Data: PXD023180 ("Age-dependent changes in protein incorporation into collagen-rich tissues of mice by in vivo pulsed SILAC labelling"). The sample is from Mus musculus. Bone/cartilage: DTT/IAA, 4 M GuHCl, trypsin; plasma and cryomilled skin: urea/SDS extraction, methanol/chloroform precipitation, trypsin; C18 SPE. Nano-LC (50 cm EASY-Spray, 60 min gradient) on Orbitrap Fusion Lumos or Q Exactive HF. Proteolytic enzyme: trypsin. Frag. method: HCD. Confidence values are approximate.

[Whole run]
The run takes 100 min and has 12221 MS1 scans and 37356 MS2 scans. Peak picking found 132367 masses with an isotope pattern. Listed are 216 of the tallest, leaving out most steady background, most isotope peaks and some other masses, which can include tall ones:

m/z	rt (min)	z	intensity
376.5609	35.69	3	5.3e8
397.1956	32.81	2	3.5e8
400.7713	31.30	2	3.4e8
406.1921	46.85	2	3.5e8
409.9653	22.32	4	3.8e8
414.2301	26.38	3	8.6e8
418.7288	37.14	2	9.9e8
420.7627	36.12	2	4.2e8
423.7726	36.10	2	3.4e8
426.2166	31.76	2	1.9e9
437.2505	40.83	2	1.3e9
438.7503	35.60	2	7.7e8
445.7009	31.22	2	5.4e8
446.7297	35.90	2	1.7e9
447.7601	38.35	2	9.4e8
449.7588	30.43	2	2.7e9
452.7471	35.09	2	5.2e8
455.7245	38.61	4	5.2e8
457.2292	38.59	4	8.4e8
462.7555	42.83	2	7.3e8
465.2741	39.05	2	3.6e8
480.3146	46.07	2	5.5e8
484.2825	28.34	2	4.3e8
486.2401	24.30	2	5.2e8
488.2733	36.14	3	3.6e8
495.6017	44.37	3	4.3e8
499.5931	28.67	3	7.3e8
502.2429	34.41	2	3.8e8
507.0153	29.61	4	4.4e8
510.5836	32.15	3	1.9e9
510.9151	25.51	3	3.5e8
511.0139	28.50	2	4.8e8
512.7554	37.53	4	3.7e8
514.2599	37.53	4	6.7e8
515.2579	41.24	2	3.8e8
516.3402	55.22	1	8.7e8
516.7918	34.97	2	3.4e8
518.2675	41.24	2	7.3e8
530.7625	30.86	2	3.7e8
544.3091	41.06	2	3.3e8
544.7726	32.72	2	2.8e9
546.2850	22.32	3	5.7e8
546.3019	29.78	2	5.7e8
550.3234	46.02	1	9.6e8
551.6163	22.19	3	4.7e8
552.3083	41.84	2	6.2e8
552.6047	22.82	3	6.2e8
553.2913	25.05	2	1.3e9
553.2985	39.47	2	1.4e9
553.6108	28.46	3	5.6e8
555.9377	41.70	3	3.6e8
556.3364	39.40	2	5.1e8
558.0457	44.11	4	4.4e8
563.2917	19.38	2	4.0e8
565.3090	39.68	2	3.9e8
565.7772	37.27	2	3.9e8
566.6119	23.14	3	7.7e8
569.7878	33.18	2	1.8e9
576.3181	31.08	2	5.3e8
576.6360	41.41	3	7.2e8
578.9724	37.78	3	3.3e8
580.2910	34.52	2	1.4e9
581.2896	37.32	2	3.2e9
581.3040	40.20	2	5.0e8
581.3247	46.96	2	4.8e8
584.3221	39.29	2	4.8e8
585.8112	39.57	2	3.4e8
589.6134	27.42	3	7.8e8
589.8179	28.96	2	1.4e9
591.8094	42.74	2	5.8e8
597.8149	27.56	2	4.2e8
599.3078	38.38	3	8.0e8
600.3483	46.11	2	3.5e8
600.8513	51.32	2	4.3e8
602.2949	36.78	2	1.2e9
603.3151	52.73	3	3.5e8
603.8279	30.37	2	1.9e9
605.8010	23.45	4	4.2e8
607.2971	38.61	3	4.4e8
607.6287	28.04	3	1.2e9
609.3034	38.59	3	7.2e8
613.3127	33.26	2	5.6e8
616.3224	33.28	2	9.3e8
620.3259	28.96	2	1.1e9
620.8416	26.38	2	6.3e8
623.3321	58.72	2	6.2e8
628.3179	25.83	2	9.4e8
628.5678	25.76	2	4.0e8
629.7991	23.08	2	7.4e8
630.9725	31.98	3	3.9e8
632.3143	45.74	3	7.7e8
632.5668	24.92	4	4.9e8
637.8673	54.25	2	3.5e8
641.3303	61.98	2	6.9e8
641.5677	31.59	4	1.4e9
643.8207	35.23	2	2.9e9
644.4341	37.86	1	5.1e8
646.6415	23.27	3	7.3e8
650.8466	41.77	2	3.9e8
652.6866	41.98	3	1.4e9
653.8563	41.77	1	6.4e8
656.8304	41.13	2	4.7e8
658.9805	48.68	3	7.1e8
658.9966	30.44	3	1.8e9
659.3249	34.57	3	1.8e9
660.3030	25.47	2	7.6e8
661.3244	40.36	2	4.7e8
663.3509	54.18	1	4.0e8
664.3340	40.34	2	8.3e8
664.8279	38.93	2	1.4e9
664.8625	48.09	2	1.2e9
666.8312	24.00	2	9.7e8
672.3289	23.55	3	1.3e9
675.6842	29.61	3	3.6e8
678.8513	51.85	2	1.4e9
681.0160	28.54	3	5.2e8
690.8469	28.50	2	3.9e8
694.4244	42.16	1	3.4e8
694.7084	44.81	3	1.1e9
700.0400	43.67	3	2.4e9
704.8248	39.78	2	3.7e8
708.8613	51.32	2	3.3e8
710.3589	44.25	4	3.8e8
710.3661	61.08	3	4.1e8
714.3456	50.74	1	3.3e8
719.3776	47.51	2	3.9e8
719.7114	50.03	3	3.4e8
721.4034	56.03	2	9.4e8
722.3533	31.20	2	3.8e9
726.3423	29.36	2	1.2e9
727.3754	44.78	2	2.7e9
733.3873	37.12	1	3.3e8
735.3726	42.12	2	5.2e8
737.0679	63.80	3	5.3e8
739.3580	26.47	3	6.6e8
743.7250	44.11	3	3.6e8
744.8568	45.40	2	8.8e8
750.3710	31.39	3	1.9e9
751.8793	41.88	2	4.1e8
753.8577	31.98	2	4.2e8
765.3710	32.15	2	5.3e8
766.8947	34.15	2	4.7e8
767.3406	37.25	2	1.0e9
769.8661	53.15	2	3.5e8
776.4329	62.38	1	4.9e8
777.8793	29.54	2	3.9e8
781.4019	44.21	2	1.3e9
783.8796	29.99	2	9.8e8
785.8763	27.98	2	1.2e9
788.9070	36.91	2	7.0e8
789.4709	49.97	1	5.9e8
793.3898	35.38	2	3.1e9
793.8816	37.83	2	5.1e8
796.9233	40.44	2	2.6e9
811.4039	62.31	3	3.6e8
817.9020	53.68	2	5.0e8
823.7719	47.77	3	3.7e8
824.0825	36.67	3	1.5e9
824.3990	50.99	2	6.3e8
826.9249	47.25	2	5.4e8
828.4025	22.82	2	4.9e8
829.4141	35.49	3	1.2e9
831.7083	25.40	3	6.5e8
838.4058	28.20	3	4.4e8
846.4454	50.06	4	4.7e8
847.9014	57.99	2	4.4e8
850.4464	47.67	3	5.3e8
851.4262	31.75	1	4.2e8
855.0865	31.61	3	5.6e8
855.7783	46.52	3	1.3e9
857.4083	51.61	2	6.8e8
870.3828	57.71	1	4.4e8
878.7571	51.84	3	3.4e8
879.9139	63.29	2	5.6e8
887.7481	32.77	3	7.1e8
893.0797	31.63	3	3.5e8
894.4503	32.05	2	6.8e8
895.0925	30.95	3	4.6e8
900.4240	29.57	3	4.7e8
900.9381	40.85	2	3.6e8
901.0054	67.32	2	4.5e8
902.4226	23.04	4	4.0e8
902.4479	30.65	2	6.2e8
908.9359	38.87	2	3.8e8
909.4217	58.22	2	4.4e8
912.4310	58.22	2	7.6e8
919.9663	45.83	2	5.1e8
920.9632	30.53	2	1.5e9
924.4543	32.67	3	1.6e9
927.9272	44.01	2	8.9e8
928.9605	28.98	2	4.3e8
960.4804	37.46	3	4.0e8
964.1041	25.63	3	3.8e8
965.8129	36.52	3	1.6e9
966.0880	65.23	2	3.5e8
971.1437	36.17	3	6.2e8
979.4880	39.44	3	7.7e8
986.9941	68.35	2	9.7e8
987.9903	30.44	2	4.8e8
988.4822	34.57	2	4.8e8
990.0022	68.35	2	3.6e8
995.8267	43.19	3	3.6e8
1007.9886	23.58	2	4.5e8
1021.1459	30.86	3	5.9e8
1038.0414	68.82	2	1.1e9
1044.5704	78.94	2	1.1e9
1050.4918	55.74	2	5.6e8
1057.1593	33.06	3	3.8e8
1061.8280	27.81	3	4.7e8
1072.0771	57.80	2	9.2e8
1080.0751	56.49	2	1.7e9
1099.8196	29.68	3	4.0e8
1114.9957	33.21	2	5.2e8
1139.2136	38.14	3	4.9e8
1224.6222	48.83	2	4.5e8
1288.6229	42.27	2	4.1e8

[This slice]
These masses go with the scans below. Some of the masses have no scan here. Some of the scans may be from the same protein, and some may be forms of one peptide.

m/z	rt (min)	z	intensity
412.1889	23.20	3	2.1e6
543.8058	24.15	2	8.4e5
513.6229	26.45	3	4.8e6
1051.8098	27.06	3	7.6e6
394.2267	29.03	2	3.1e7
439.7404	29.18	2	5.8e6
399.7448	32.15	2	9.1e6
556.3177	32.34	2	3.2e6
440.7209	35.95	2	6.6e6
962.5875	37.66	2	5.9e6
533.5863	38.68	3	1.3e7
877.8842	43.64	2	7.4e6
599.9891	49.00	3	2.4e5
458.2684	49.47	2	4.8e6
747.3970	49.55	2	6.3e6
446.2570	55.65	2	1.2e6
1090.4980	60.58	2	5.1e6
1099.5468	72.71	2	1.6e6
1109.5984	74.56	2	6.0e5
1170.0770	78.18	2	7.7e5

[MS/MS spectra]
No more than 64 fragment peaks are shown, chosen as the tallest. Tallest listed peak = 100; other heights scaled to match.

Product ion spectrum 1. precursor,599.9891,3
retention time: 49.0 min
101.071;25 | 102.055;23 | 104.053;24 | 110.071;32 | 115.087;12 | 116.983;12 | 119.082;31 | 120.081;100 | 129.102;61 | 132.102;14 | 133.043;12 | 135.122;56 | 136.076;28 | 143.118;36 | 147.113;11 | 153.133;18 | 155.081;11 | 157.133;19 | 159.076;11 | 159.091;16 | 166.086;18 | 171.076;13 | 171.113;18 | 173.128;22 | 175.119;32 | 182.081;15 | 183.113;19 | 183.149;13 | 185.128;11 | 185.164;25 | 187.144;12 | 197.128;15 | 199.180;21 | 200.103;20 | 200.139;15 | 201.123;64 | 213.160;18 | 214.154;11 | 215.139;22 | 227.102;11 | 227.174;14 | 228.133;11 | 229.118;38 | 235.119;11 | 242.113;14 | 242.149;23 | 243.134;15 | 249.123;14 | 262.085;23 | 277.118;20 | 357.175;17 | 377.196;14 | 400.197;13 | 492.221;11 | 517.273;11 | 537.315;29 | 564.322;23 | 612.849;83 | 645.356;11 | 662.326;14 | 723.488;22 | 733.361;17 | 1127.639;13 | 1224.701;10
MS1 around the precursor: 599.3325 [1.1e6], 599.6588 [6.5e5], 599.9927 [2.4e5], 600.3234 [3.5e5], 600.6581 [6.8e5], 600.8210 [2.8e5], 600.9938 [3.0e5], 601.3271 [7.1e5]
Candidates, best first:
* TC[Carbamidomethyl]AQLPPC[Carbamidomethyl]FPIKIPR, 90%
Ions assigned:
m/z 101.071: imm(Q)
m/z 120.081: imm(F)
m/z 133.043: imm(C(cam))
m/z 175.119: y1
m/z 262.085: b2
m/z 564.322: y9++
m/z 612.849: y10++
m/z 723.488: y6
m/z 1127.639: y9
m/z 1224.701: y10

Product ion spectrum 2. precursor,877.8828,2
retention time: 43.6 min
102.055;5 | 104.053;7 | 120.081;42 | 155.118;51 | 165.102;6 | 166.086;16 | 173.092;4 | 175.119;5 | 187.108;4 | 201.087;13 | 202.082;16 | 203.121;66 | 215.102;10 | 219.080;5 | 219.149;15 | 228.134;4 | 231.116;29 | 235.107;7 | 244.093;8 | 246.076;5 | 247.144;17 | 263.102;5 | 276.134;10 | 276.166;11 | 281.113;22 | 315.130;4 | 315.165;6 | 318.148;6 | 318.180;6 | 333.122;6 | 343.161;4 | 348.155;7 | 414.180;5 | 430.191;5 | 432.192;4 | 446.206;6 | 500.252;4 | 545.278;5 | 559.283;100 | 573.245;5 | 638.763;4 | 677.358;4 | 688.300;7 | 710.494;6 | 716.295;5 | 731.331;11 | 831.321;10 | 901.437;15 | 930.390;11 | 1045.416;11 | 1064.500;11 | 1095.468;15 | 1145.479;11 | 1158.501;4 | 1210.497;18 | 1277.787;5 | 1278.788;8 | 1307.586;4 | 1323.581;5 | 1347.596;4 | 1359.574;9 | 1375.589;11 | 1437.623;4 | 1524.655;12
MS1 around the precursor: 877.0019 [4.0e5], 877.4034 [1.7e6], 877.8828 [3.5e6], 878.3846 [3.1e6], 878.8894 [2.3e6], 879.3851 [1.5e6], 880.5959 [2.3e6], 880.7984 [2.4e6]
Candidates, best first:
* VMSNLDSNRDNEVDF, 99%
Ions assigned:
m/z 102.055: imm(E)
m/z 104.053: imm(M)
m/z 120.081: imm(F)
m/z 166.086: y1
m/z 203.121: a2
m/z 231.116: b2
m/z 263.102: y2-H2O
m/z 281.113: y2
m/z 315.165: internal SNL
m/z 318.148: b3
m/z 333.122: internal MSN
m/z 343.161: internal NLD
m/z 414.180: b4-H2O
m/z 430.191: internal SNLD
m/z 432.192: b4
m/z 446.206: internal MSNL
m/z 545.278: b5
m/z 688.300: b12++
m/z 1095.468: y9
m/z 1210.497: y10
m/z 1323.581: y11
m/z 1347.596: a12
m/z 1375.589: b12
m/z 1437.623: y12
m/z 1524.655: y13

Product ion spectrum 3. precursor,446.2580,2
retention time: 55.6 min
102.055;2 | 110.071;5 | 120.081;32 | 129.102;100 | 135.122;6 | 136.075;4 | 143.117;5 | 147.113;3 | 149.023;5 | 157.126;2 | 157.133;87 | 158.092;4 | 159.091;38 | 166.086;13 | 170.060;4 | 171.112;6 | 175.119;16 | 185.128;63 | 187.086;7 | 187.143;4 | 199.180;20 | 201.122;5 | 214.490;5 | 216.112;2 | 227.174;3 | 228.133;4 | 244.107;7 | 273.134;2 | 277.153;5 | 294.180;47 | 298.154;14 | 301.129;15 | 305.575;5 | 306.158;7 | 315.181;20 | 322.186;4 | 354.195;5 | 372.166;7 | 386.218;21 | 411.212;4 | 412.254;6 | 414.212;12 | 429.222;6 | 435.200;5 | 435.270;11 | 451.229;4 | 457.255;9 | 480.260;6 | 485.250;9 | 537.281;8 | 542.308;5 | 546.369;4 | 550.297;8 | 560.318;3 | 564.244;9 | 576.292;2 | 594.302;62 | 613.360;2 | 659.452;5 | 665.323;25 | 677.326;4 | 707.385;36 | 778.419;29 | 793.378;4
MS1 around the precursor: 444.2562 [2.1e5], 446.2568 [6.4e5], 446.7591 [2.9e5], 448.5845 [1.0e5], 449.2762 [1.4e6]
Candidates, best first:
* IAIHYFK, 99%
Ions assigned:
m/z 110.071: imm(H)
m/z 120.081: imm(F)
m/z 129.102: y1-H2O
m/z 136.075: imm(Y)
m/z 147.113: y1
m/z 157.133: a2
m/z 185.128: b2
m/z 273.134: internal HY-CO
m/z 277.153: y2-NH3
m/z 294.180: y2
m/z 301.129: internal HY
m/z 322.186: internal AIH
m/z 354.195: y5++
m/z 414.212: internal IHY
m/z 435.270: b4
m/z 485.250: internal AIHY
m/z 576.292: y4-H2O
m/z 594.302: y4
m/z 707.385: y5
m/z 778.419: y6

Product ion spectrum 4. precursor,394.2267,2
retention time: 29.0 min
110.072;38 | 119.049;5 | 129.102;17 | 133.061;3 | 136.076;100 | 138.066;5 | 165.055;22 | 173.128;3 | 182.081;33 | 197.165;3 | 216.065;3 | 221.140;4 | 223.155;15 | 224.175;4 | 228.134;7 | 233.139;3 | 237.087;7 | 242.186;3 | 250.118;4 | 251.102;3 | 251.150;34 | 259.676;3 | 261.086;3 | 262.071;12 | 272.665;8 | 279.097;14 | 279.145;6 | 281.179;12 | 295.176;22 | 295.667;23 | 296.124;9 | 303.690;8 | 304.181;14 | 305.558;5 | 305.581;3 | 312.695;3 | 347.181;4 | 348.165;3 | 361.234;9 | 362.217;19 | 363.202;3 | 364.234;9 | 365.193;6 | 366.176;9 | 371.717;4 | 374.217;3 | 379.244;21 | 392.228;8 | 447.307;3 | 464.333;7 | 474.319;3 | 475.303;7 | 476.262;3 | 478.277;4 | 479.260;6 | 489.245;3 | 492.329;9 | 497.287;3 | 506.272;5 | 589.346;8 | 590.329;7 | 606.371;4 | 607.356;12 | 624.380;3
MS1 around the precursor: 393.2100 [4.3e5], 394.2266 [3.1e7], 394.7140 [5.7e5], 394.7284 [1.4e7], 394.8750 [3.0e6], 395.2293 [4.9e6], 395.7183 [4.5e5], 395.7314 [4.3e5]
Candidates, best first:
* HLLKGGY, 60%
* something unlisted, 40%
Ions assigned:
m/z 110.072: imm(H)
m/z 136.076: imm(Y)
m/z 182.081: y1
m/z 223.155: a2
m/z 233.139: b2-H2O
m/z 242.186: internal LK
m/z 251.150: b2
m/z 295.176: b6-NH3++
m/z 296.124: y3
m/z 303.690: b6++
m/z 364.234: b3
m/z 464.333: a4
m/z 474.319: b4-H2O
m/z 475.303: b4-NH3
m/z 492.329: b4
m/z 589.346: b6-NH3
m/z 606.371: b6

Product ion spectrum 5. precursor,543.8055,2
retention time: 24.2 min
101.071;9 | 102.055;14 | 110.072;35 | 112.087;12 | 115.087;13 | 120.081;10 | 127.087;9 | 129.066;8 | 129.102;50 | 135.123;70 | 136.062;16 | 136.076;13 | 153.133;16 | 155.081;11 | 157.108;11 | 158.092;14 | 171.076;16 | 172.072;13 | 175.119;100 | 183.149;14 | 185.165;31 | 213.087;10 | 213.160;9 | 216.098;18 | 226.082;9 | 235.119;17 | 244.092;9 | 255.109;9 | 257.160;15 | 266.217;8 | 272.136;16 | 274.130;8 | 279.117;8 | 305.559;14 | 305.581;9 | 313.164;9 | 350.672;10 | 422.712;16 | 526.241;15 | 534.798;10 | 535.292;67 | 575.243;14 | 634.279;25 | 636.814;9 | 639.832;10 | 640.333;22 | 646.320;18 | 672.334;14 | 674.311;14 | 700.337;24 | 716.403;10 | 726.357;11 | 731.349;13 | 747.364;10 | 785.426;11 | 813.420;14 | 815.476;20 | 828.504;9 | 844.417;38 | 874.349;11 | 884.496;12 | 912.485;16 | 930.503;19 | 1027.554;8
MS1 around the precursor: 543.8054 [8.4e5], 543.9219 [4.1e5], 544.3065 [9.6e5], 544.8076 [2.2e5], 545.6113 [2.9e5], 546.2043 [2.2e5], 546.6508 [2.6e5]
Candidates, best first:
* RDVSNQIVR, 99%
Ions assigned:
m/z 101.071: imm(Q)
m/z 112.087: imm(R-NH3)
m/z 157.108: y1-H2O
m/z 158.092: y1-NH3
m/z 175.119: y1
m/z 255.109: b2-NH3
m/z 257.160: y2-NH3
m/z 272.136: b2
m/z 350.672: b6++
m/z 534.798: precursor-H2O++
m/z 535.292: precursor-NH3++
m/z 700.337: b6
m/z 716.403: y6
m/z 785.426: a7
m/z 813.420: b7
m/z 815.476: y7
m/z 884.496: a8
m/z 912.485: b8
m/z 930.503: y8

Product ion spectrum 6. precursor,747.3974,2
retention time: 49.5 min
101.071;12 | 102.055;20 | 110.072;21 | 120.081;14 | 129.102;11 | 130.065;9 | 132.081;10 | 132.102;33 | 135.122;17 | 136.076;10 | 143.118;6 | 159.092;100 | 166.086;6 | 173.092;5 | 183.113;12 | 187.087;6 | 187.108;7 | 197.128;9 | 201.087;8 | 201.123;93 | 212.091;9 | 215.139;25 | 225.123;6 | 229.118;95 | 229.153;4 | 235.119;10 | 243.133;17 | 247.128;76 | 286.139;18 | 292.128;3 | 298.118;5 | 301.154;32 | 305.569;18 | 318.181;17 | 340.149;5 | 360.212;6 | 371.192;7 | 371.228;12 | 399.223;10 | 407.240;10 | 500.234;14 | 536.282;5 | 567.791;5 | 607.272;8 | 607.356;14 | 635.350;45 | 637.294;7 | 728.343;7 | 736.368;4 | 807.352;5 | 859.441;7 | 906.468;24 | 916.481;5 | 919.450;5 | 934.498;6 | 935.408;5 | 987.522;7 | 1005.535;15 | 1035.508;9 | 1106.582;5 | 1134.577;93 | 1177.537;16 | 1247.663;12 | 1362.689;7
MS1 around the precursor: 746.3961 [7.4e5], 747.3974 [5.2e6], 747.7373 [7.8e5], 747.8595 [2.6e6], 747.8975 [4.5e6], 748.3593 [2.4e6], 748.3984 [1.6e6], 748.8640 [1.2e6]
Candidates, best first:
* VEGIVHPTTAEIDL, 98%
Ions assigned:
m/z 102.055: imm(E)
m/z 110.072: imm(H)
m/z 132.102: y1
m/z 173.092: internal TA
m/z 201.087: internal AE
m/z 201.123: a2
m/z 215.139: internal EI-CO
m/z 225.123: internal EI-H2O
m/z 229.118: b2
m/z 235.119: internal HP
m/z 243.133: internal EI
m/z 247.128: y2
m/z 286.139: b3
m/z 360.212: y3
m/z 371.192: internal PTTA
m/z 371.228: a4
m/z 399.223: b4
m/z 407.240: internal GIVH
m/z 500.234: internal PTTAE
m/z 567.791: b11++
m/z 607.356: a6
m/z 635.350: b6
m/z 859.441: y8
m/z 916.481: b9-H2O
m/z 934.498: b9
m/z 987.522: b10-H2O
m/z 1005.535: b10
m/z 1106.582: a11
m/z 1134.577: b11
m/z 1247.663: b12
m/z 1362.689: b13

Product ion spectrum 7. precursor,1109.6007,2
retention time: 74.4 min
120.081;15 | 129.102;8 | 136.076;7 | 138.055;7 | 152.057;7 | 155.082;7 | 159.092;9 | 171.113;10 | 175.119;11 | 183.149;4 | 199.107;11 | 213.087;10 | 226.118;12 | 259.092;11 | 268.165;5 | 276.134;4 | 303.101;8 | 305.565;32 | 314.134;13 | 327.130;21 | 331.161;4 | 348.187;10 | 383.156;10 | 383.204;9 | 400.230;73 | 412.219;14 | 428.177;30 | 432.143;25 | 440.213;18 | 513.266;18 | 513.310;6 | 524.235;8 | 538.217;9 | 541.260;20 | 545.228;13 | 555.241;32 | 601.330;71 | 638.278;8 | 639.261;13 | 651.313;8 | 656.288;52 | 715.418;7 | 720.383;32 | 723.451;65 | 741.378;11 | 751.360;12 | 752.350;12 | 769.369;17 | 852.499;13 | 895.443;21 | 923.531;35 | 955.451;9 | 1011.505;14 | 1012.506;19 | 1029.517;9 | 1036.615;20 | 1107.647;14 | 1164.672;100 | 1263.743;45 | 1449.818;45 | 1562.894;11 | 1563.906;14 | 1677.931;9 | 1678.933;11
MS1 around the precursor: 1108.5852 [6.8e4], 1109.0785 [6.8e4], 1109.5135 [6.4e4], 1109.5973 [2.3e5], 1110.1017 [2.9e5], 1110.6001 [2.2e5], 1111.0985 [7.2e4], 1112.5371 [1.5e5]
Candidates, best first:
* TPDNIDIWVGAIAEPLLPGAR, 99%
Ions assigned:
m/z 155.082: internal PG
m/z 159.092: imm(W)
m/z 171.113: a2
m/z 175.119: y1
m/z 199.107: b2
m/z 213.087: internal PD
m/z 226.118: internal PGA
m/z 268.165: internal LPG
m/z 314.134: b3
m/z 327.130: internal PDN
m/z 383.204: y4-NH3
m/z 400.230: y4
m/z 428.177: b4
m/z 440.213: internal PDNI
m/z 513.266: a5
m/z 513.310: y5
m/z 524.235: b5-NH3
m/z 541.260: b5
m/z 555.241: internal PDNID
m/z 638.278: b6-H2O
m/z 639.261: b6-NH3
m/z 656.288: b6
m/z 723.451: y7
m/z 741.378: a7
m/z 751.360: b7-H2O
m/z 752.350: b7-NH3
m/z 769.369: b7
m/z 852.499: y8
m/z 923.531: y9
m/z 955.451: b8
m/z 1036.615: y10
m/z 1107.647: y11
m/z 1164.672: y12
m/z 1263.743: y13
m/z 1449.818: y14
m/z 1562.894: y15
m/z 1563.906: y15 13C
m/z 1677.931: y16
m/z 1678.933: y16 13C

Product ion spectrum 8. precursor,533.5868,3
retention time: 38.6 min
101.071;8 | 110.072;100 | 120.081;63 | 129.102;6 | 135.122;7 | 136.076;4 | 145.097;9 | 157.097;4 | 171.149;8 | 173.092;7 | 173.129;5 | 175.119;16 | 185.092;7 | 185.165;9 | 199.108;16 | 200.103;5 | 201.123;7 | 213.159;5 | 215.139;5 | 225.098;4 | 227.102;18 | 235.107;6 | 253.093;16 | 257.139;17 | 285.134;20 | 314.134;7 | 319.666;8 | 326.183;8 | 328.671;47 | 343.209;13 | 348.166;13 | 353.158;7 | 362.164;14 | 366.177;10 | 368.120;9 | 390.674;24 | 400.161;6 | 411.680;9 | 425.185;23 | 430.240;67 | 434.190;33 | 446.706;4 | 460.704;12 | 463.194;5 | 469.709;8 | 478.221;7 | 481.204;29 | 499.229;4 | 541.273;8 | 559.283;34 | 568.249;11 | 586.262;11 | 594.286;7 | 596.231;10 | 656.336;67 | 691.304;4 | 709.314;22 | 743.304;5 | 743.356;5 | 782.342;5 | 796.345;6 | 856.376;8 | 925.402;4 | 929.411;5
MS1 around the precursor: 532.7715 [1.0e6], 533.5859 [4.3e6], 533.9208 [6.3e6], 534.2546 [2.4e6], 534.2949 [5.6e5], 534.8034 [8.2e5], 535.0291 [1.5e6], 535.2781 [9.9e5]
Candidates, best first:
* IDHDLDFSPESPAR, 99%
Ions assigned:
m/z 110.072: imm(H)
m/z 120.081: imm(F)
m/z 157.097: internal SP-CO
m/z 175.119: y1
m/z 185.092: internal SP
m/z 199.108: internal PE-CO
m/z 201.123: a2
m/z 225.098: internal DH-CO
m/z 227.102: internal PE
m/z 235.107: internal FS
m/z 253.093: internal DH
m/z 314.134: internal SPE
m/z 319.666: y6-H2O++
m/z 326.183: y3-NH3
m/z 328.671: y6++
m/z 343.209: y3
m/z 348.166: b3-H2O
m/z 366.177: b3
m/z 368.120: internal DHD
m/z 430.240: y4
m/z 463.194: b4-H2O
m/z 481.204: b4
m/z 541.273: y5-H2O
m/z 559.283: y5
m/z 594.286: b5
m/z 656.336: y6
m/z 691.304: b6-H2O
m/z 709.314: b6
m/z 856.376: b7
m/z 925.402: b8-H2O

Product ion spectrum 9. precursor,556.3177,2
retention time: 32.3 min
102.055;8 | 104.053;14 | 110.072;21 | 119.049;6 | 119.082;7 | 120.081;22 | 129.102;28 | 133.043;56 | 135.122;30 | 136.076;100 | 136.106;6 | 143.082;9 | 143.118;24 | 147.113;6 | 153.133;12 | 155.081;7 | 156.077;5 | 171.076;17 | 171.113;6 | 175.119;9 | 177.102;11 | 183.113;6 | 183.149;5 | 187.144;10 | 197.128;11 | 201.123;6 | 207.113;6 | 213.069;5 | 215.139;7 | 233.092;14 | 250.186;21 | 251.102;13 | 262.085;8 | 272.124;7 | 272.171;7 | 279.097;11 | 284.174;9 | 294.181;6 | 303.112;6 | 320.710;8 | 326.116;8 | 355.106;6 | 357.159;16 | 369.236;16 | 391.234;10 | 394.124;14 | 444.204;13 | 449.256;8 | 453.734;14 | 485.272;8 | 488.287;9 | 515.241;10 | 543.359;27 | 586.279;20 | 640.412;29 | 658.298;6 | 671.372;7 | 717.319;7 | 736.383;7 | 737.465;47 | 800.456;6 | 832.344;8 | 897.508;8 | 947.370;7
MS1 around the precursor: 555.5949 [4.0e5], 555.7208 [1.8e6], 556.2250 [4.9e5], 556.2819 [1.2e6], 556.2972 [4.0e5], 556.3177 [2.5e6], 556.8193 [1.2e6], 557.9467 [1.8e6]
Candidates, best first:
* ITC[Carbamidomethyl]PPPPVPK[Label:13C(6)], 99%
Ions assigned:
m/z 133.043: imm(C(cam))
m/z 135.122: y1-H2O
m/z 136.106: y1-NH3
m/z 153.133: y1
m/z 187.144: a2
m/z 197.128: b2-H2O
m/z 215.139: b2
m/z 250.186: y2
m/z 294.181: internal PPV
m/z 320.710: y6++
m/z 357.159: b3-H2O
m/z 369.236: y7++
m/z 391.234: internal PPPV
m/z 449.256: y8++
m/z 488.287: internal PPPPV
m/z 543.359: y5
m/z 640.412: y6
m/z 737.465: y7

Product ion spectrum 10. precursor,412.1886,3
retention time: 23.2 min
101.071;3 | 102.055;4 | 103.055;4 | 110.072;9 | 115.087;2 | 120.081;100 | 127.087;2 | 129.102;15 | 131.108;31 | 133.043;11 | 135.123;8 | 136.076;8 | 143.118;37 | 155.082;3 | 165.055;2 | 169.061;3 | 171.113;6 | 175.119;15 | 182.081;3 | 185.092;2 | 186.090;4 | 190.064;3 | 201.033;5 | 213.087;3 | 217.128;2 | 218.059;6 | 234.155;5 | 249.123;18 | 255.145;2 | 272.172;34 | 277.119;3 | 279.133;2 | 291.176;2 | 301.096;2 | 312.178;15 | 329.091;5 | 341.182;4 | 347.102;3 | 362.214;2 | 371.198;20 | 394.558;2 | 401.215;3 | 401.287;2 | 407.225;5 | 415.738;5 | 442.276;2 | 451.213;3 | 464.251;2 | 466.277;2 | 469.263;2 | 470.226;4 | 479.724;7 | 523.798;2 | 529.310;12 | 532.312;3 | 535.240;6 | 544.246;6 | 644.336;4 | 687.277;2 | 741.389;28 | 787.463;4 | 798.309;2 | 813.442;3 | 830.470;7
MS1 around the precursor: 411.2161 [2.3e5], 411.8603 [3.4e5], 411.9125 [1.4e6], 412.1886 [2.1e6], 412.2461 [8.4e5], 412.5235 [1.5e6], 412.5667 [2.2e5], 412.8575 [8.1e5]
Candidates, best first:
* FEGC[Carbamidomethyl]PDKEPR, 99%
Ions assigned:
m/z 102.055: imm(E)
m/z 120.081: imm(F)
m/z 133.043: imm(C(cam))
m/z 175.119: y1
m/z 185.092: internal PD-CO
m/z 190.064: internal GC[Carbamidomethyl]-CO
m/z 213.087: internal PD
m/z 218.059: internal GC[Carbamidomethyl]
m/z 249.123: a2
m/z 255.145: y2-NH3
m/z 272.172: y2
m/z 277.119: b2
m/z 329.091: internal EGC[Carbamidomethyl]-H2O
m/z 341.182: internal PDK
m/z 347.102: internal EGC[Carbamidomethyl]
m/z 371.198: y6++
m/z 401.215: y3
m/z 451.213: y7++
m/z 470.226: internal PDKE
m/z 479.724: y8++
m/z 529.310: y4
m/z 535.240: y9-H2O++
m/z 544.246: y9++
m/z 644.336: y5
m/z 741.389: y6

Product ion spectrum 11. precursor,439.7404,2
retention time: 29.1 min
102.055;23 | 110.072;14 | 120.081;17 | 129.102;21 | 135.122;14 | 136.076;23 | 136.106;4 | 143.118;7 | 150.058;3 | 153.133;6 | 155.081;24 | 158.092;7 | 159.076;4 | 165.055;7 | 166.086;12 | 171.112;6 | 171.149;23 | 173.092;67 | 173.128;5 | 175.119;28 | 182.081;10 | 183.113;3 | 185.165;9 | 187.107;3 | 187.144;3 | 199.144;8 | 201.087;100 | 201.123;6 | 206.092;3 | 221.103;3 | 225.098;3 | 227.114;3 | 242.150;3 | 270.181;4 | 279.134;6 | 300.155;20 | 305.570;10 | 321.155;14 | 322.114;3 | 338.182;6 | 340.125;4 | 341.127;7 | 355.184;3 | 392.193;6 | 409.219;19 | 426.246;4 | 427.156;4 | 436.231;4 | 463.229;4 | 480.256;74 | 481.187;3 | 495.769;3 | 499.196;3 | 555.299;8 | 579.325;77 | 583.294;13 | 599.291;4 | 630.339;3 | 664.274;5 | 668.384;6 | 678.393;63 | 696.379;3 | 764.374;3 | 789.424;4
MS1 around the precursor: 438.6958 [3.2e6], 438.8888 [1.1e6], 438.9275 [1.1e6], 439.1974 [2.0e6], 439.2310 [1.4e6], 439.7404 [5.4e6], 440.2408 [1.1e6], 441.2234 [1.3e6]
Candidates, best first:
* AEVVASRF, 99%
Ions assigned:
m/z 102.055: imm(E)
m/z 120.081: imm(F)
m/z 143.118: internal VA-CO
m/z 159.076: internal AS
m/z 166.086: y1
m/z 171.112: internal VA
m/z 171.149: internal VV-CO
m/z 173.092: a2
m/z 199.144: internal VV
m/z 201.087: b2
m/z 270.181: internal VVA
m/z 300.155: b3
m/z 392.193: y3-NH3
m/z 409.219: y3
m/z 463.229: y4-NH3
m/z 480.256: y4
m/z 579.325: y5
m/z 678.393: y6
m/z 789.424: y7-H2O

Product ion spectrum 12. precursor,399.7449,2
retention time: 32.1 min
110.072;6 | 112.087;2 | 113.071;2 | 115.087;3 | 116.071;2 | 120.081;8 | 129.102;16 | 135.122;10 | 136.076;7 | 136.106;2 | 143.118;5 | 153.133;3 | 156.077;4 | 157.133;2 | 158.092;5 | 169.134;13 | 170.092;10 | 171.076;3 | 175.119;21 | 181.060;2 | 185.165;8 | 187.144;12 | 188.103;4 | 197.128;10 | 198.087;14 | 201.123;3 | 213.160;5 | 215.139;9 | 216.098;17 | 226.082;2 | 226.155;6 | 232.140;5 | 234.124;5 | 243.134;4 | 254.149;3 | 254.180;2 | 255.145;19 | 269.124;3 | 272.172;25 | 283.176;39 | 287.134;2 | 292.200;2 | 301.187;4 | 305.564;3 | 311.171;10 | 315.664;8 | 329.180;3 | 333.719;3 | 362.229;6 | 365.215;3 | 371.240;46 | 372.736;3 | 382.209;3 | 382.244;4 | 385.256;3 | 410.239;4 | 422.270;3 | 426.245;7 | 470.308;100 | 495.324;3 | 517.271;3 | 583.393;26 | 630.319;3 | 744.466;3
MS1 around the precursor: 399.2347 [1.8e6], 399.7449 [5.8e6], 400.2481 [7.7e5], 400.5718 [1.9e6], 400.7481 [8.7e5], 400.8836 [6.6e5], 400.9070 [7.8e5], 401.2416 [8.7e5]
Candidates, best first:
* GGTLVVPR, 99%
Ions assigned:
m/z 112.087: imm(R-NH3)
m/z 158.092: y1-NH3
m/z 169.134: internal VP-CO
m/z 175.119: y1
m/z 185.165: internal LV-CO
m/z 187.144: internal TL-CO
m/z 188.103: a3
m/z 197.128: internal VP
m/z 198.087: b3-H2O
m/z 213.160: internal LV
m/z 215.139: internal TL
m/z 216.098: b3
m/z 255.145: y2-NH3
m/z 272.172: y2
m/z 292.200: y5++
m/z 301.187: a4
m/z 311.171: b4-H2O
m/z 329.180: b4
m/z 333.719: y6-H2O++
m/z 362.229: y7-H2O++
m/z 371.240: y3
m/z 410.239: b5-H2O
m/z 470.308: y4
m/z 583.393: y5

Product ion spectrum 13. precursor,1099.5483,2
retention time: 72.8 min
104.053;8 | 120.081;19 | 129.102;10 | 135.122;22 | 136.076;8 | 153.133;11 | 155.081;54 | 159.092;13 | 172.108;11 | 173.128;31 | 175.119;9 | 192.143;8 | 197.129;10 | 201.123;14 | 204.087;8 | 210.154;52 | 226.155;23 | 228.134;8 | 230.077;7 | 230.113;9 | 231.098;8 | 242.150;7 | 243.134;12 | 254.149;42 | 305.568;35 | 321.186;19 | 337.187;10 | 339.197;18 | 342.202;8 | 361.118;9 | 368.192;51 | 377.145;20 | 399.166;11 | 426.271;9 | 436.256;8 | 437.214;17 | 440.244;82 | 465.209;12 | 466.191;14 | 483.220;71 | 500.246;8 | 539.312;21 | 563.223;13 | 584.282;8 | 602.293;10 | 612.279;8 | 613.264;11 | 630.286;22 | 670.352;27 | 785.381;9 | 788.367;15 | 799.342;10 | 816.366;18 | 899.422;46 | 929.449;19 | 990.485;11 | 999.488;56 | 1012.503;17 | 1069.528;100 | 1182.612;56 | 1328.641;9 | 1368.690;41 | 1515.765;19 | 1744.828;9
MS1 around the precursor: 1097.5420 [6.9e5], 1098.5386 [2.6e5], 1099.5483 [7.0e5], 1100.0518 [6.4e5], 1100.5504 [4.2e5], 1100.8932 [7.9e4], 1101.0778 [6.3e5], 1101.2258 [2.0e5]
Candidates, best first:
* SLPGVNDFWLGINDMVTEGK[Label:13C(6)], 99%
Ions assigned:
m/z 104.053: imm(M)
m/z 120.081: imm(F)
m/z 135.122: y1-H2O
m/z 153.133: y1
m/z 155.081: internal PG
m/z 159.092: imm(W)
m/z 173.128: a2
m/z 192.143: y2-H2O
m/z 201.123: b2
m/z 210.154: y2
m/z 228.134: internal IN
m/z 230.077: internal ND
m/z 231.098: internal TE
m/z 254.149: internal PGV
m/z 321.186: y3-H2O
m/z 337.187: b4-H2O
m/z 339.197: y3
m/z 361.118: internal NDM
m/z 368.192: internal PGVN
m/z 377.145: internal NDF
m/z 436.256: b5-H2O
m/z 440.244: y4
m/z 483.220: internal PGVND
m/z 539.312: y5
m/z 563.223: internal NDFW
m/z 630.286: internal PGVNDF
m/z 670.352: y6
m/z 785.381: y7
m/z 899.422: y8
m/z 990.485: y18-H2O++
m/z 999.488: y18++
m/z 1012.503: y9
m/z 1069.528: y10
m/z 1182.612: y11
m/z 1368.690: y12
m/z 1515.765: y13
m/z 1744.828: y15

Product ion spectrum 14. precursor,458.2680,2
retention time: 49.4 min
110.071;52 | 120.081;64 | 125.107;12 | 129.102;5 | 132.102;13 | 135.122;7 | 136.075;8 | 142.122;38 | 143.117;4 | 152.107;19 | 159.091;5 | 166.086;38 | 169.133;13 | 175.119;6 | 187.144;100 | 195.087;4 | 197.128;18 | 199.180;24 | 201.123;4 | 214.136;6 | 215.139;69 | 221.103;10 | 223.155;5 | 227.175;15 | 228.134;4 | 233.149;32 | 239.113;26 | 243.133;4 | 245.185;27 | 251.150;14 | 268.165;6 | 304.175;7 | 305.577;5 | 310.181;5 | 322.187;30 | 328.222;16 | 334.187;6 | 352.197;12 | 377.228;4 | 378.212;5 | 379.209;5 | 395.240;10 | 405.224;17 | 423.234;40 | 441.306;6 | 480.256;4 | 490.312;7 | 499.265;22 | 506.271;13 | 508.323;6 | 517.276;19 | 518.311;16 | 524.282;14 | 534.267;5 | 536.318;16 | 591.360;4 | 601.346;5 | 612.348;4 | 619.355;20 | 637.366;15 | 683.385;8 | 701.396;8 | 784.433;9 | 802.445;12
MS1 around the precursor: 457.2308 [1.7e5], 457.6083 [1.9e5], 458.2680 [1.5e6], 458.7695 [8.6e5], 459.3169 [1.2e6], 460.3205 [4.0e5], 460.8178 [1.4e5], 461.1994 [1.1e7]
Candidates, best first:
* LTALHTLF, 99%
Ions assigned:
m/z 110.071: imm(H)
m/z 120.081: imm(F)
m/z 166.086: y1
m/z 187.144: a2
m/z 197.128: b2-H2O
m/z 215.139: b2
m/z 221.103: internal HT-H2O
m/z 223.155: internal LH-CO
m/z 239.113: internal HT
m/z 251.150: internal LH
m/z 268.165: b3-H2O
m/z 310.181: b6-H2O++
m/z 322.187: internal ALH
m/z 334.187: internal LHT-H2O
m/z 352.197: internal LHT
m/z 423.234: internal TALH
m/z 499.265: y4-H2O
m/z 508.323: a5
m/z 517.276: y4
m/z 518.311: b5-H2O
m/z 536.318: b5
m/z 612.348: y5-H2O
m/z 619.355: b6-H2O
m/z 637.366: b6
m/z 683.385: y6-H2O
m/z 701.396: y6
m/z 784.433: y7-H2O
m/z 802.445: y7

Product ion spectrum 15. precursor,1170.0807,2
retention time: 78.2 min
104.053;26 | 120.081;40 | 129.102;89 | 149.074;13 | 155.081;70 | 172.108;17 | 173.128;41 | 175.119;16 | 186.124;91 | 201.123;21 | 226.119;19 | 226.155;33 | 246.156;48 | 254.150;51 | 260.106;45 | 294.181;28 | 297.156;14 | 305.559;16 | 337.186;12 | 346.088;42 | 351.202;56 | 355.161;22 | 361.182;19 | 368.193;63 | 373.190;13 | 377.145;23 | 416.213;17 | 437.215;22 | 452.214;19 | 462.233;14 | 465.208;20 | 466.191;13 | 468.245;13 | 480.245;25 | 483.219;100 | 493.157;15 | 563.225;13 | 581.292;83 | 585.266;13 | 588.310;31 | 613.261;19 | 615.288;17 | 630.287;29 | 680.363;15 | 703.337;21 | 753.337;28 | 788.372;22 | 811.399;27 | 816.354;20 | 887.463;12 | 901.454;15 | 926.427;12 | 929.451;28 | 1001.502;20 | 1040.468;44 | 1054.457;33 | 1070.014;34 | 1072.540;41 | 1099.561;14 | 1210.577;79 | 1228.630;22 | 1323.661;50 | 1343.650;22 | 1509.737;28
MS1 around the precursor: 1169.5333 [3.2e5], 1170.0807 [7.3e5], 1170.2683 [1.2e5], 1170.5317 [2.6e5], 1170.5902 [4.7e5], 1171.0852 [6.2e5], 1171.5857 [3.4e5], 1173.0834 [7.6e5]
Compared with scan 13, this peptide measures about 141.06 Da heavier. The peaks in common include that scan's b2. Moved by the same mass: that scan's y5 to 680.363 (y6 here), y6 to 811.399 (y7 here), y7 to 926.427 (y8 here), y8 to 1040.468 (y9 here), y10 to 1210.577 (y11 here).
Candidates, best first:
* SLPGVNDFWLGINDMVTEGKF, 90%
Ions assigned:
m/z 104.053: imm(M)
m/z 120.081: imm(F)
m/z 173.128: a2
m/z 201.123: b2
m/z 254.150: internal PGV
m/z 294.181: y2
m/z 337.186: b4-H2O
m/z 351.202: y3
m/z 368.193: internal PGVN
m/z 377.145: internal NDF
m/z 416.213: internal TEGK
m/z 462.233: y4-H2O
m/z 480.245: y4
m/z 483.219: internal PGVND
m/z 563.225: internal NDFW
m/z 581.292: y5
m/z 630.287: internal PGVNDF
m/z 680.363: y6
m/z 811.399: y7
m/z 926.427: y8
m/z 1040.468: y9
m/z 1070.014: y19++
m/z 1210.577: y11
m/z 1323.661: y12
m/z 1509.737: y13

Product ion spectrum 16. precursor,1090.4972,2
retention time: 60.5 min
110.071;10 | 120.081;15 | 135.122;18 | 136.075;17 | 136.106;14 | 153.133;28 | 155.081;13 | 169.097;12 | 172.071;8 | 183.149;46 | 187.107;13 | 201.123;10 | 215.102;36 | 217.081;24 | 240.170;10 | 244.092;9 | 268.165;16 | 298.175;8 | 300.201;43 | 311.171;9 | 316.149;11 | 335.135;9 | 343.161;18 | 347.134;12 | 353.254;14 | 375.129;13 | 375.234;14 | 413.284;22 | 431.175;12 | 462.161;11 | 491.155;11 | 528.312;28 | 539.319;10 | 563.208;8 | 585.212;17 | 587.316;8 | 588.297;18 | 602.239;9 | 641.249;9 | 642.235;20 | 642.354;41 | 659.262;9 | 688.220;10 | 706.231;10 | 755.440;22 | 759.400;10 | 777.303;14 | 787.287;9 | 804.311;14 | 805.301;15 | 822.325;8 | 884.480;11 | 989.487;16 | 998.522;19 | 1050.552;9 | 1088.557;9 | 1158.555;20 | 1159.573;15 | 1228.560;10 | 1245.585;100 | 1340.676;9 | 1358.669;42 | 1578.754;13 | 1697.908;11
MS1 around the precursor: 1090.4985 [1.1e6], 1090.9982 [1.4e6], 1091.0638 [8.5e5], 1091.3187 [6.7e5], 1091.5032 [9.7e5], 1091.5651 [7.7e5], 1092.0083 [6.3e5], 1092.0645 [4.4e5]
Candidates, best first:
* VDTDGNGYISC[Carbamidomethyl]NELNDLFK[Label:13C(6)], 99%
Ions assigned:
m/z 120.081: imm(F)
m/z 135.122: y1-H2O
m/z 136.075: imm(Y)
m/z 136.106: y1-NH3
m/z 153.133: y1
m/z 172.071: internal GN
m/z 187.107: a2
m/z 201.123: internal IS
m/z 215.102: b2
m/z 217.081: internal DT
m/z 244.092: internal NE
m/z 300.201: y2
m/z 316.149: b3
m/z 335.135: internal NGY
m/z 343.161: internal LND
m/z 413.284: y3
m/z 431.175: b4
m/z 491.155: internal SC[Carbamidomethyl]NE
m/z 528.312: y4
m/z 585.212: b6-NH3
m/z 602.239: b6
m/z 641.249: b7-H2O
m/z 642.235: b7-NH3
m/z 642.354: y5
m/z 659.262: b7
m/z 755.440: y6
m/z 804.311: b8-H2O
m/z 805.301: b8-NH3
m/z 822.325: b8
m/z 884.480: y7
m/z 998.522: y8
m/z 1158.555: y9
m/z 1228.560: y10-NH3
m/z 1245.585: y10
m/z 1358.669: y11
m/z 1578.754: y13

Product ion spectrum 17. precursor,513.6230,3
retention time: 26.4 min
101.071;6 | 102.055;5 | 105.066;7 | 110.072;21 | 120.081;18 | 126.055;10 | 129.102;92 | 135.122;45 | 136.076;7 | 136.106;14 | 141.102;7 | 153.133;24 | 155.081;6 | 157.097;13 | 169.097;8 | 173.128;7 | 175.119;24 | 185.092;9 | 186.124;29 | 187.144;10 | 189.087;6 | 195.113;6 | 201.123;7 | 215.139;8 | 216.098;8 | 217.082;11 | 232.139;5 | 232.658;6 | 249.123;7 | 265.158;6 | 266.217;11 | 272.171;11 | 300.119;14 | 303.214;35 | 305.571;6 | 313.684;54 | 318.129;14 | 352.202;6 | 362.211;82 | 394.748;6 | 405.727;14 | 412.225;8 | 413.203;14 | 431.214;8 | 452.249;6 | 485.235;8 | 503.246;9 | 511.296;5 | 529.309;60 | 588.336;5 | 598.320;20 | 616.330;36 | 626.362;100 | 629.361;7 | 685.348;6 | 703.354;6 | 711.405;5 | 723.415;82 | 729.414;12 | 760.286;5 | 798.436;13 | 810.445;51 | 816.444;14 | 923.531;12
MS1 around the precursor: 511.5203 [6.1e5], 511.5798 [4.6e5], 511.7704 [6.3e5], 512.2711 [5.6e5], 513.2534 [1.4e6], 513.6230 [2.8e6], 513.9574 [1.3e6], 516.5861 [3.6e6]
Candidates, best first:
* GKSETILSPPPEKR, 99%
Ions assigned:
m/z 102.055: imm(E)
m/z 157.097: internal SP-CO
m/z 169.097: b2-NH3
m/z 173.128: internal LS-CO
m/z 175.119: y1
m/z 185.092: internal SP
m/z 186.124: b2
m/z 187.144: internal TI-CO
m/z 189.087: internal SE-CO
m/z 195.113: internal PP
m/z 201.123: internal LS
m/z 215.139: internal TI
m/z 217.082: internal SE
m/z 265.158: y4++
m/z 300.119: internal SET-H2O
m/z 303.214: y2
m/z 313.684: y5++
m/z 318.129: internal SET
m/z 362.211: y6++
m/z 405.727: y7++
m/z 431.214: internal SETI
m/z 452.249: internal PPEK
m/z 485.235: b5-H2O
m/z 503.246: b5
m/z 511.296: y4-H2O
m/z 529.309: y4
m/z 588.336: a6
m/z 598.320: b6-H2O
m/z 616.330: b6
m/z 626.362: y5
m/z 711.405: b7-H2O
m/z 723.415: y6
m/z 729.414: b7
m/z 798.436: b8-H2O
m/z 810.445: y7
m/z 816.444: b8
m/z 923.531: y8

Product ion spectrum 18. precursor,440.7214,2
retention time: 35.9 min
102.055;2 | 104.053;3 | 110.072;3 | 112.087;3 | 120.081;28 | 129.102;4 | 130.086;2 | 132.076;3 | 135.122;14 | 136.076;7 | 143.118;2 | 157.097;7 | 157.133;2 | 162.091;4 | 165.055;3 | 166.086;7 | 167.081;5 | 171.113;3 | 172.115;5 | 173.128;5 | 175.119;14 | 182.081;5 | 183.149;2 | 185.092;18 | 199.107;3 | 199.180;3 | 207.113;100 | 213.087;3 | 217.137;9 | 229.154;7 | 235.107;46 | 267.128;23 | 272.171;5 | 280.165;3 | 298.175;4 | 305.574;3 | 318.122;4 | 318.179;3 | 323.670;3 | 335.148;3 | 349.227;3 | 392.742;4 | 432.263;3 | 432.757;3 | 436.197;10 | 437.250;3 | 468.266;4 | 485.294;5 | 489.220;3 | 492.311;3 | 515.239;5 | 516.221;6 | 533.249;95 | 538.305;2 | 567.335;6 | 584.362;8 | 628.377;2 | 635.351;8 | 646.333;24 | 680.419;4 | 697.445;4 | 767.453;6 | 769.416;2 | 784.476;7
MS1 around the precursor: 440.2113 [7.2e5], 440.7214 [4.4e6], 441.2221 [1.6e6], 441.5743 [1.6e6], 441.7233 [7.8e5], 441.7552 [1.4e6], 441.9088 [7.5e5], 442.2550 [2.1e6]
Candidates, best first:
* SFLPTC[Carbamidomethyl]R, 98%
Ions assigned:
m/z 112.087: imm(R-NH3)
m/z 120.081: imm(F)
m/z 171.113: internal PT-CO
m/z 175.119: y1
m/z 199.107: internal PT
m/z 207.113: a2
m/z 235.107: b2
m/z 267.128: y4++
m/z 318.122: y2-NH3
m/z 323.670: y5++
m/z 335.148: y2
m/z 436.197: y3
m/z 515.239: y4-H2O
m/z 516.221: y4-NH3
m/z 533.249: y4
m/z 646.333: y5

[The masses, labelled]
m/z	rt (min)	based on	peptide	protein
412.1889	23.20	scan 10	FEGC[Carbamidomethyl]PDKEPR	S100a4
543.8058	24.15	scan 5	RDVSNQIVR	Epx
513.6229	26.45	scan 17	GKSETILSPPPEKR	Macroh2a2
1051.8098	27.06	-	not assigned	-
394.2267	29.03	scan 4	HLLKGGY (uncertain)	Obscn, if the peptide is right
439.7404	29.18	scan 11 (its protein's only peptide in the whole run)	AEVVASRF	Exo1 (rests on one peptide)
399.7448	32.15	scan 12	GGTLVVPR	Clec3a
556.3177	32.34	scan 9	ITC[Carbamidomethyl]PPPPVPK[Label:13C(6)]	Apoh
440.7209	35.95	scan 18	SFLPTC[Carbamidomethyl]R	Apoh
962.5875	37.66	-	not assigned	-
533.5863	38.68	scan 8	IDHDLDFSPESPAR	Epx
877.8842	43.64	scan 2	VMSNLDSNRDNEVDF	S100a4
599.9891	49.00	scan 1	TC[Carbamidomethyl]AQLPPC[Carbamidomethyl]FPIKIPR	Epx
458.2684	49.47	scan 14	LTALHTLF	Epx
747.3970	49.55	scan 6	VEGIVHPTTAEIDL	Macroh2a2
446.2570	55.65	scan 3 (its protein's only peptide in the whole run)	IAIHYFK	Kcnh7 (rests on one peptide)
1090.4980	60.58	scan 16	VDTDGNGYISC[Carbamidomethyl]NELNDLFK[Label:13C(6)]	Lcp1
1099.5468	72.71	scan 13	SLPGVNDFWLGINDMVTEGK[Label:13C(6)]	Clec3a
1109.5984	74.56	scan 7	TPDNIDIWVGAIAEPLLPGAR	Epx
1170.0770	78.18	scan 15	SLPGVNDFWLGINDMVTEGKF	Clec3a

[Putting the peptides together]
- Scans 1, 5, 7, 8 and 14: 5 peptides of Eosinophil peroxidase (Epx, P49290). These scans cover residues 201-209, 232-245, 257-271, 385-392 and 609-629 of its 716 residues.
- Scans 2 and 10: 2 peptides of Protein S100-A4 (S100a4, P07091). These scans cover residues 58-72 and 90-99 of its 101 residues.
- Scans 6 and 17: 2 peptides of Core histone macro-H2A.2 (Macroh2a2, Q8CCK0). These scans cover residues 122-135 and 212-225 of its 372 residues.
- Scans 9 and 18: 2 peptides of Beta-2-glycoprotein 1 (Apoh, Q01339). These scans cover residues 140-149 and 255-261 of its 345 residues.
- Scans 12, 13 and 15: 3 peptides of C-type lectin domain family 3 member A (Clec3a, Q9EPW4). These scans cover residues 99-106 and 121-141 of its 196 residues.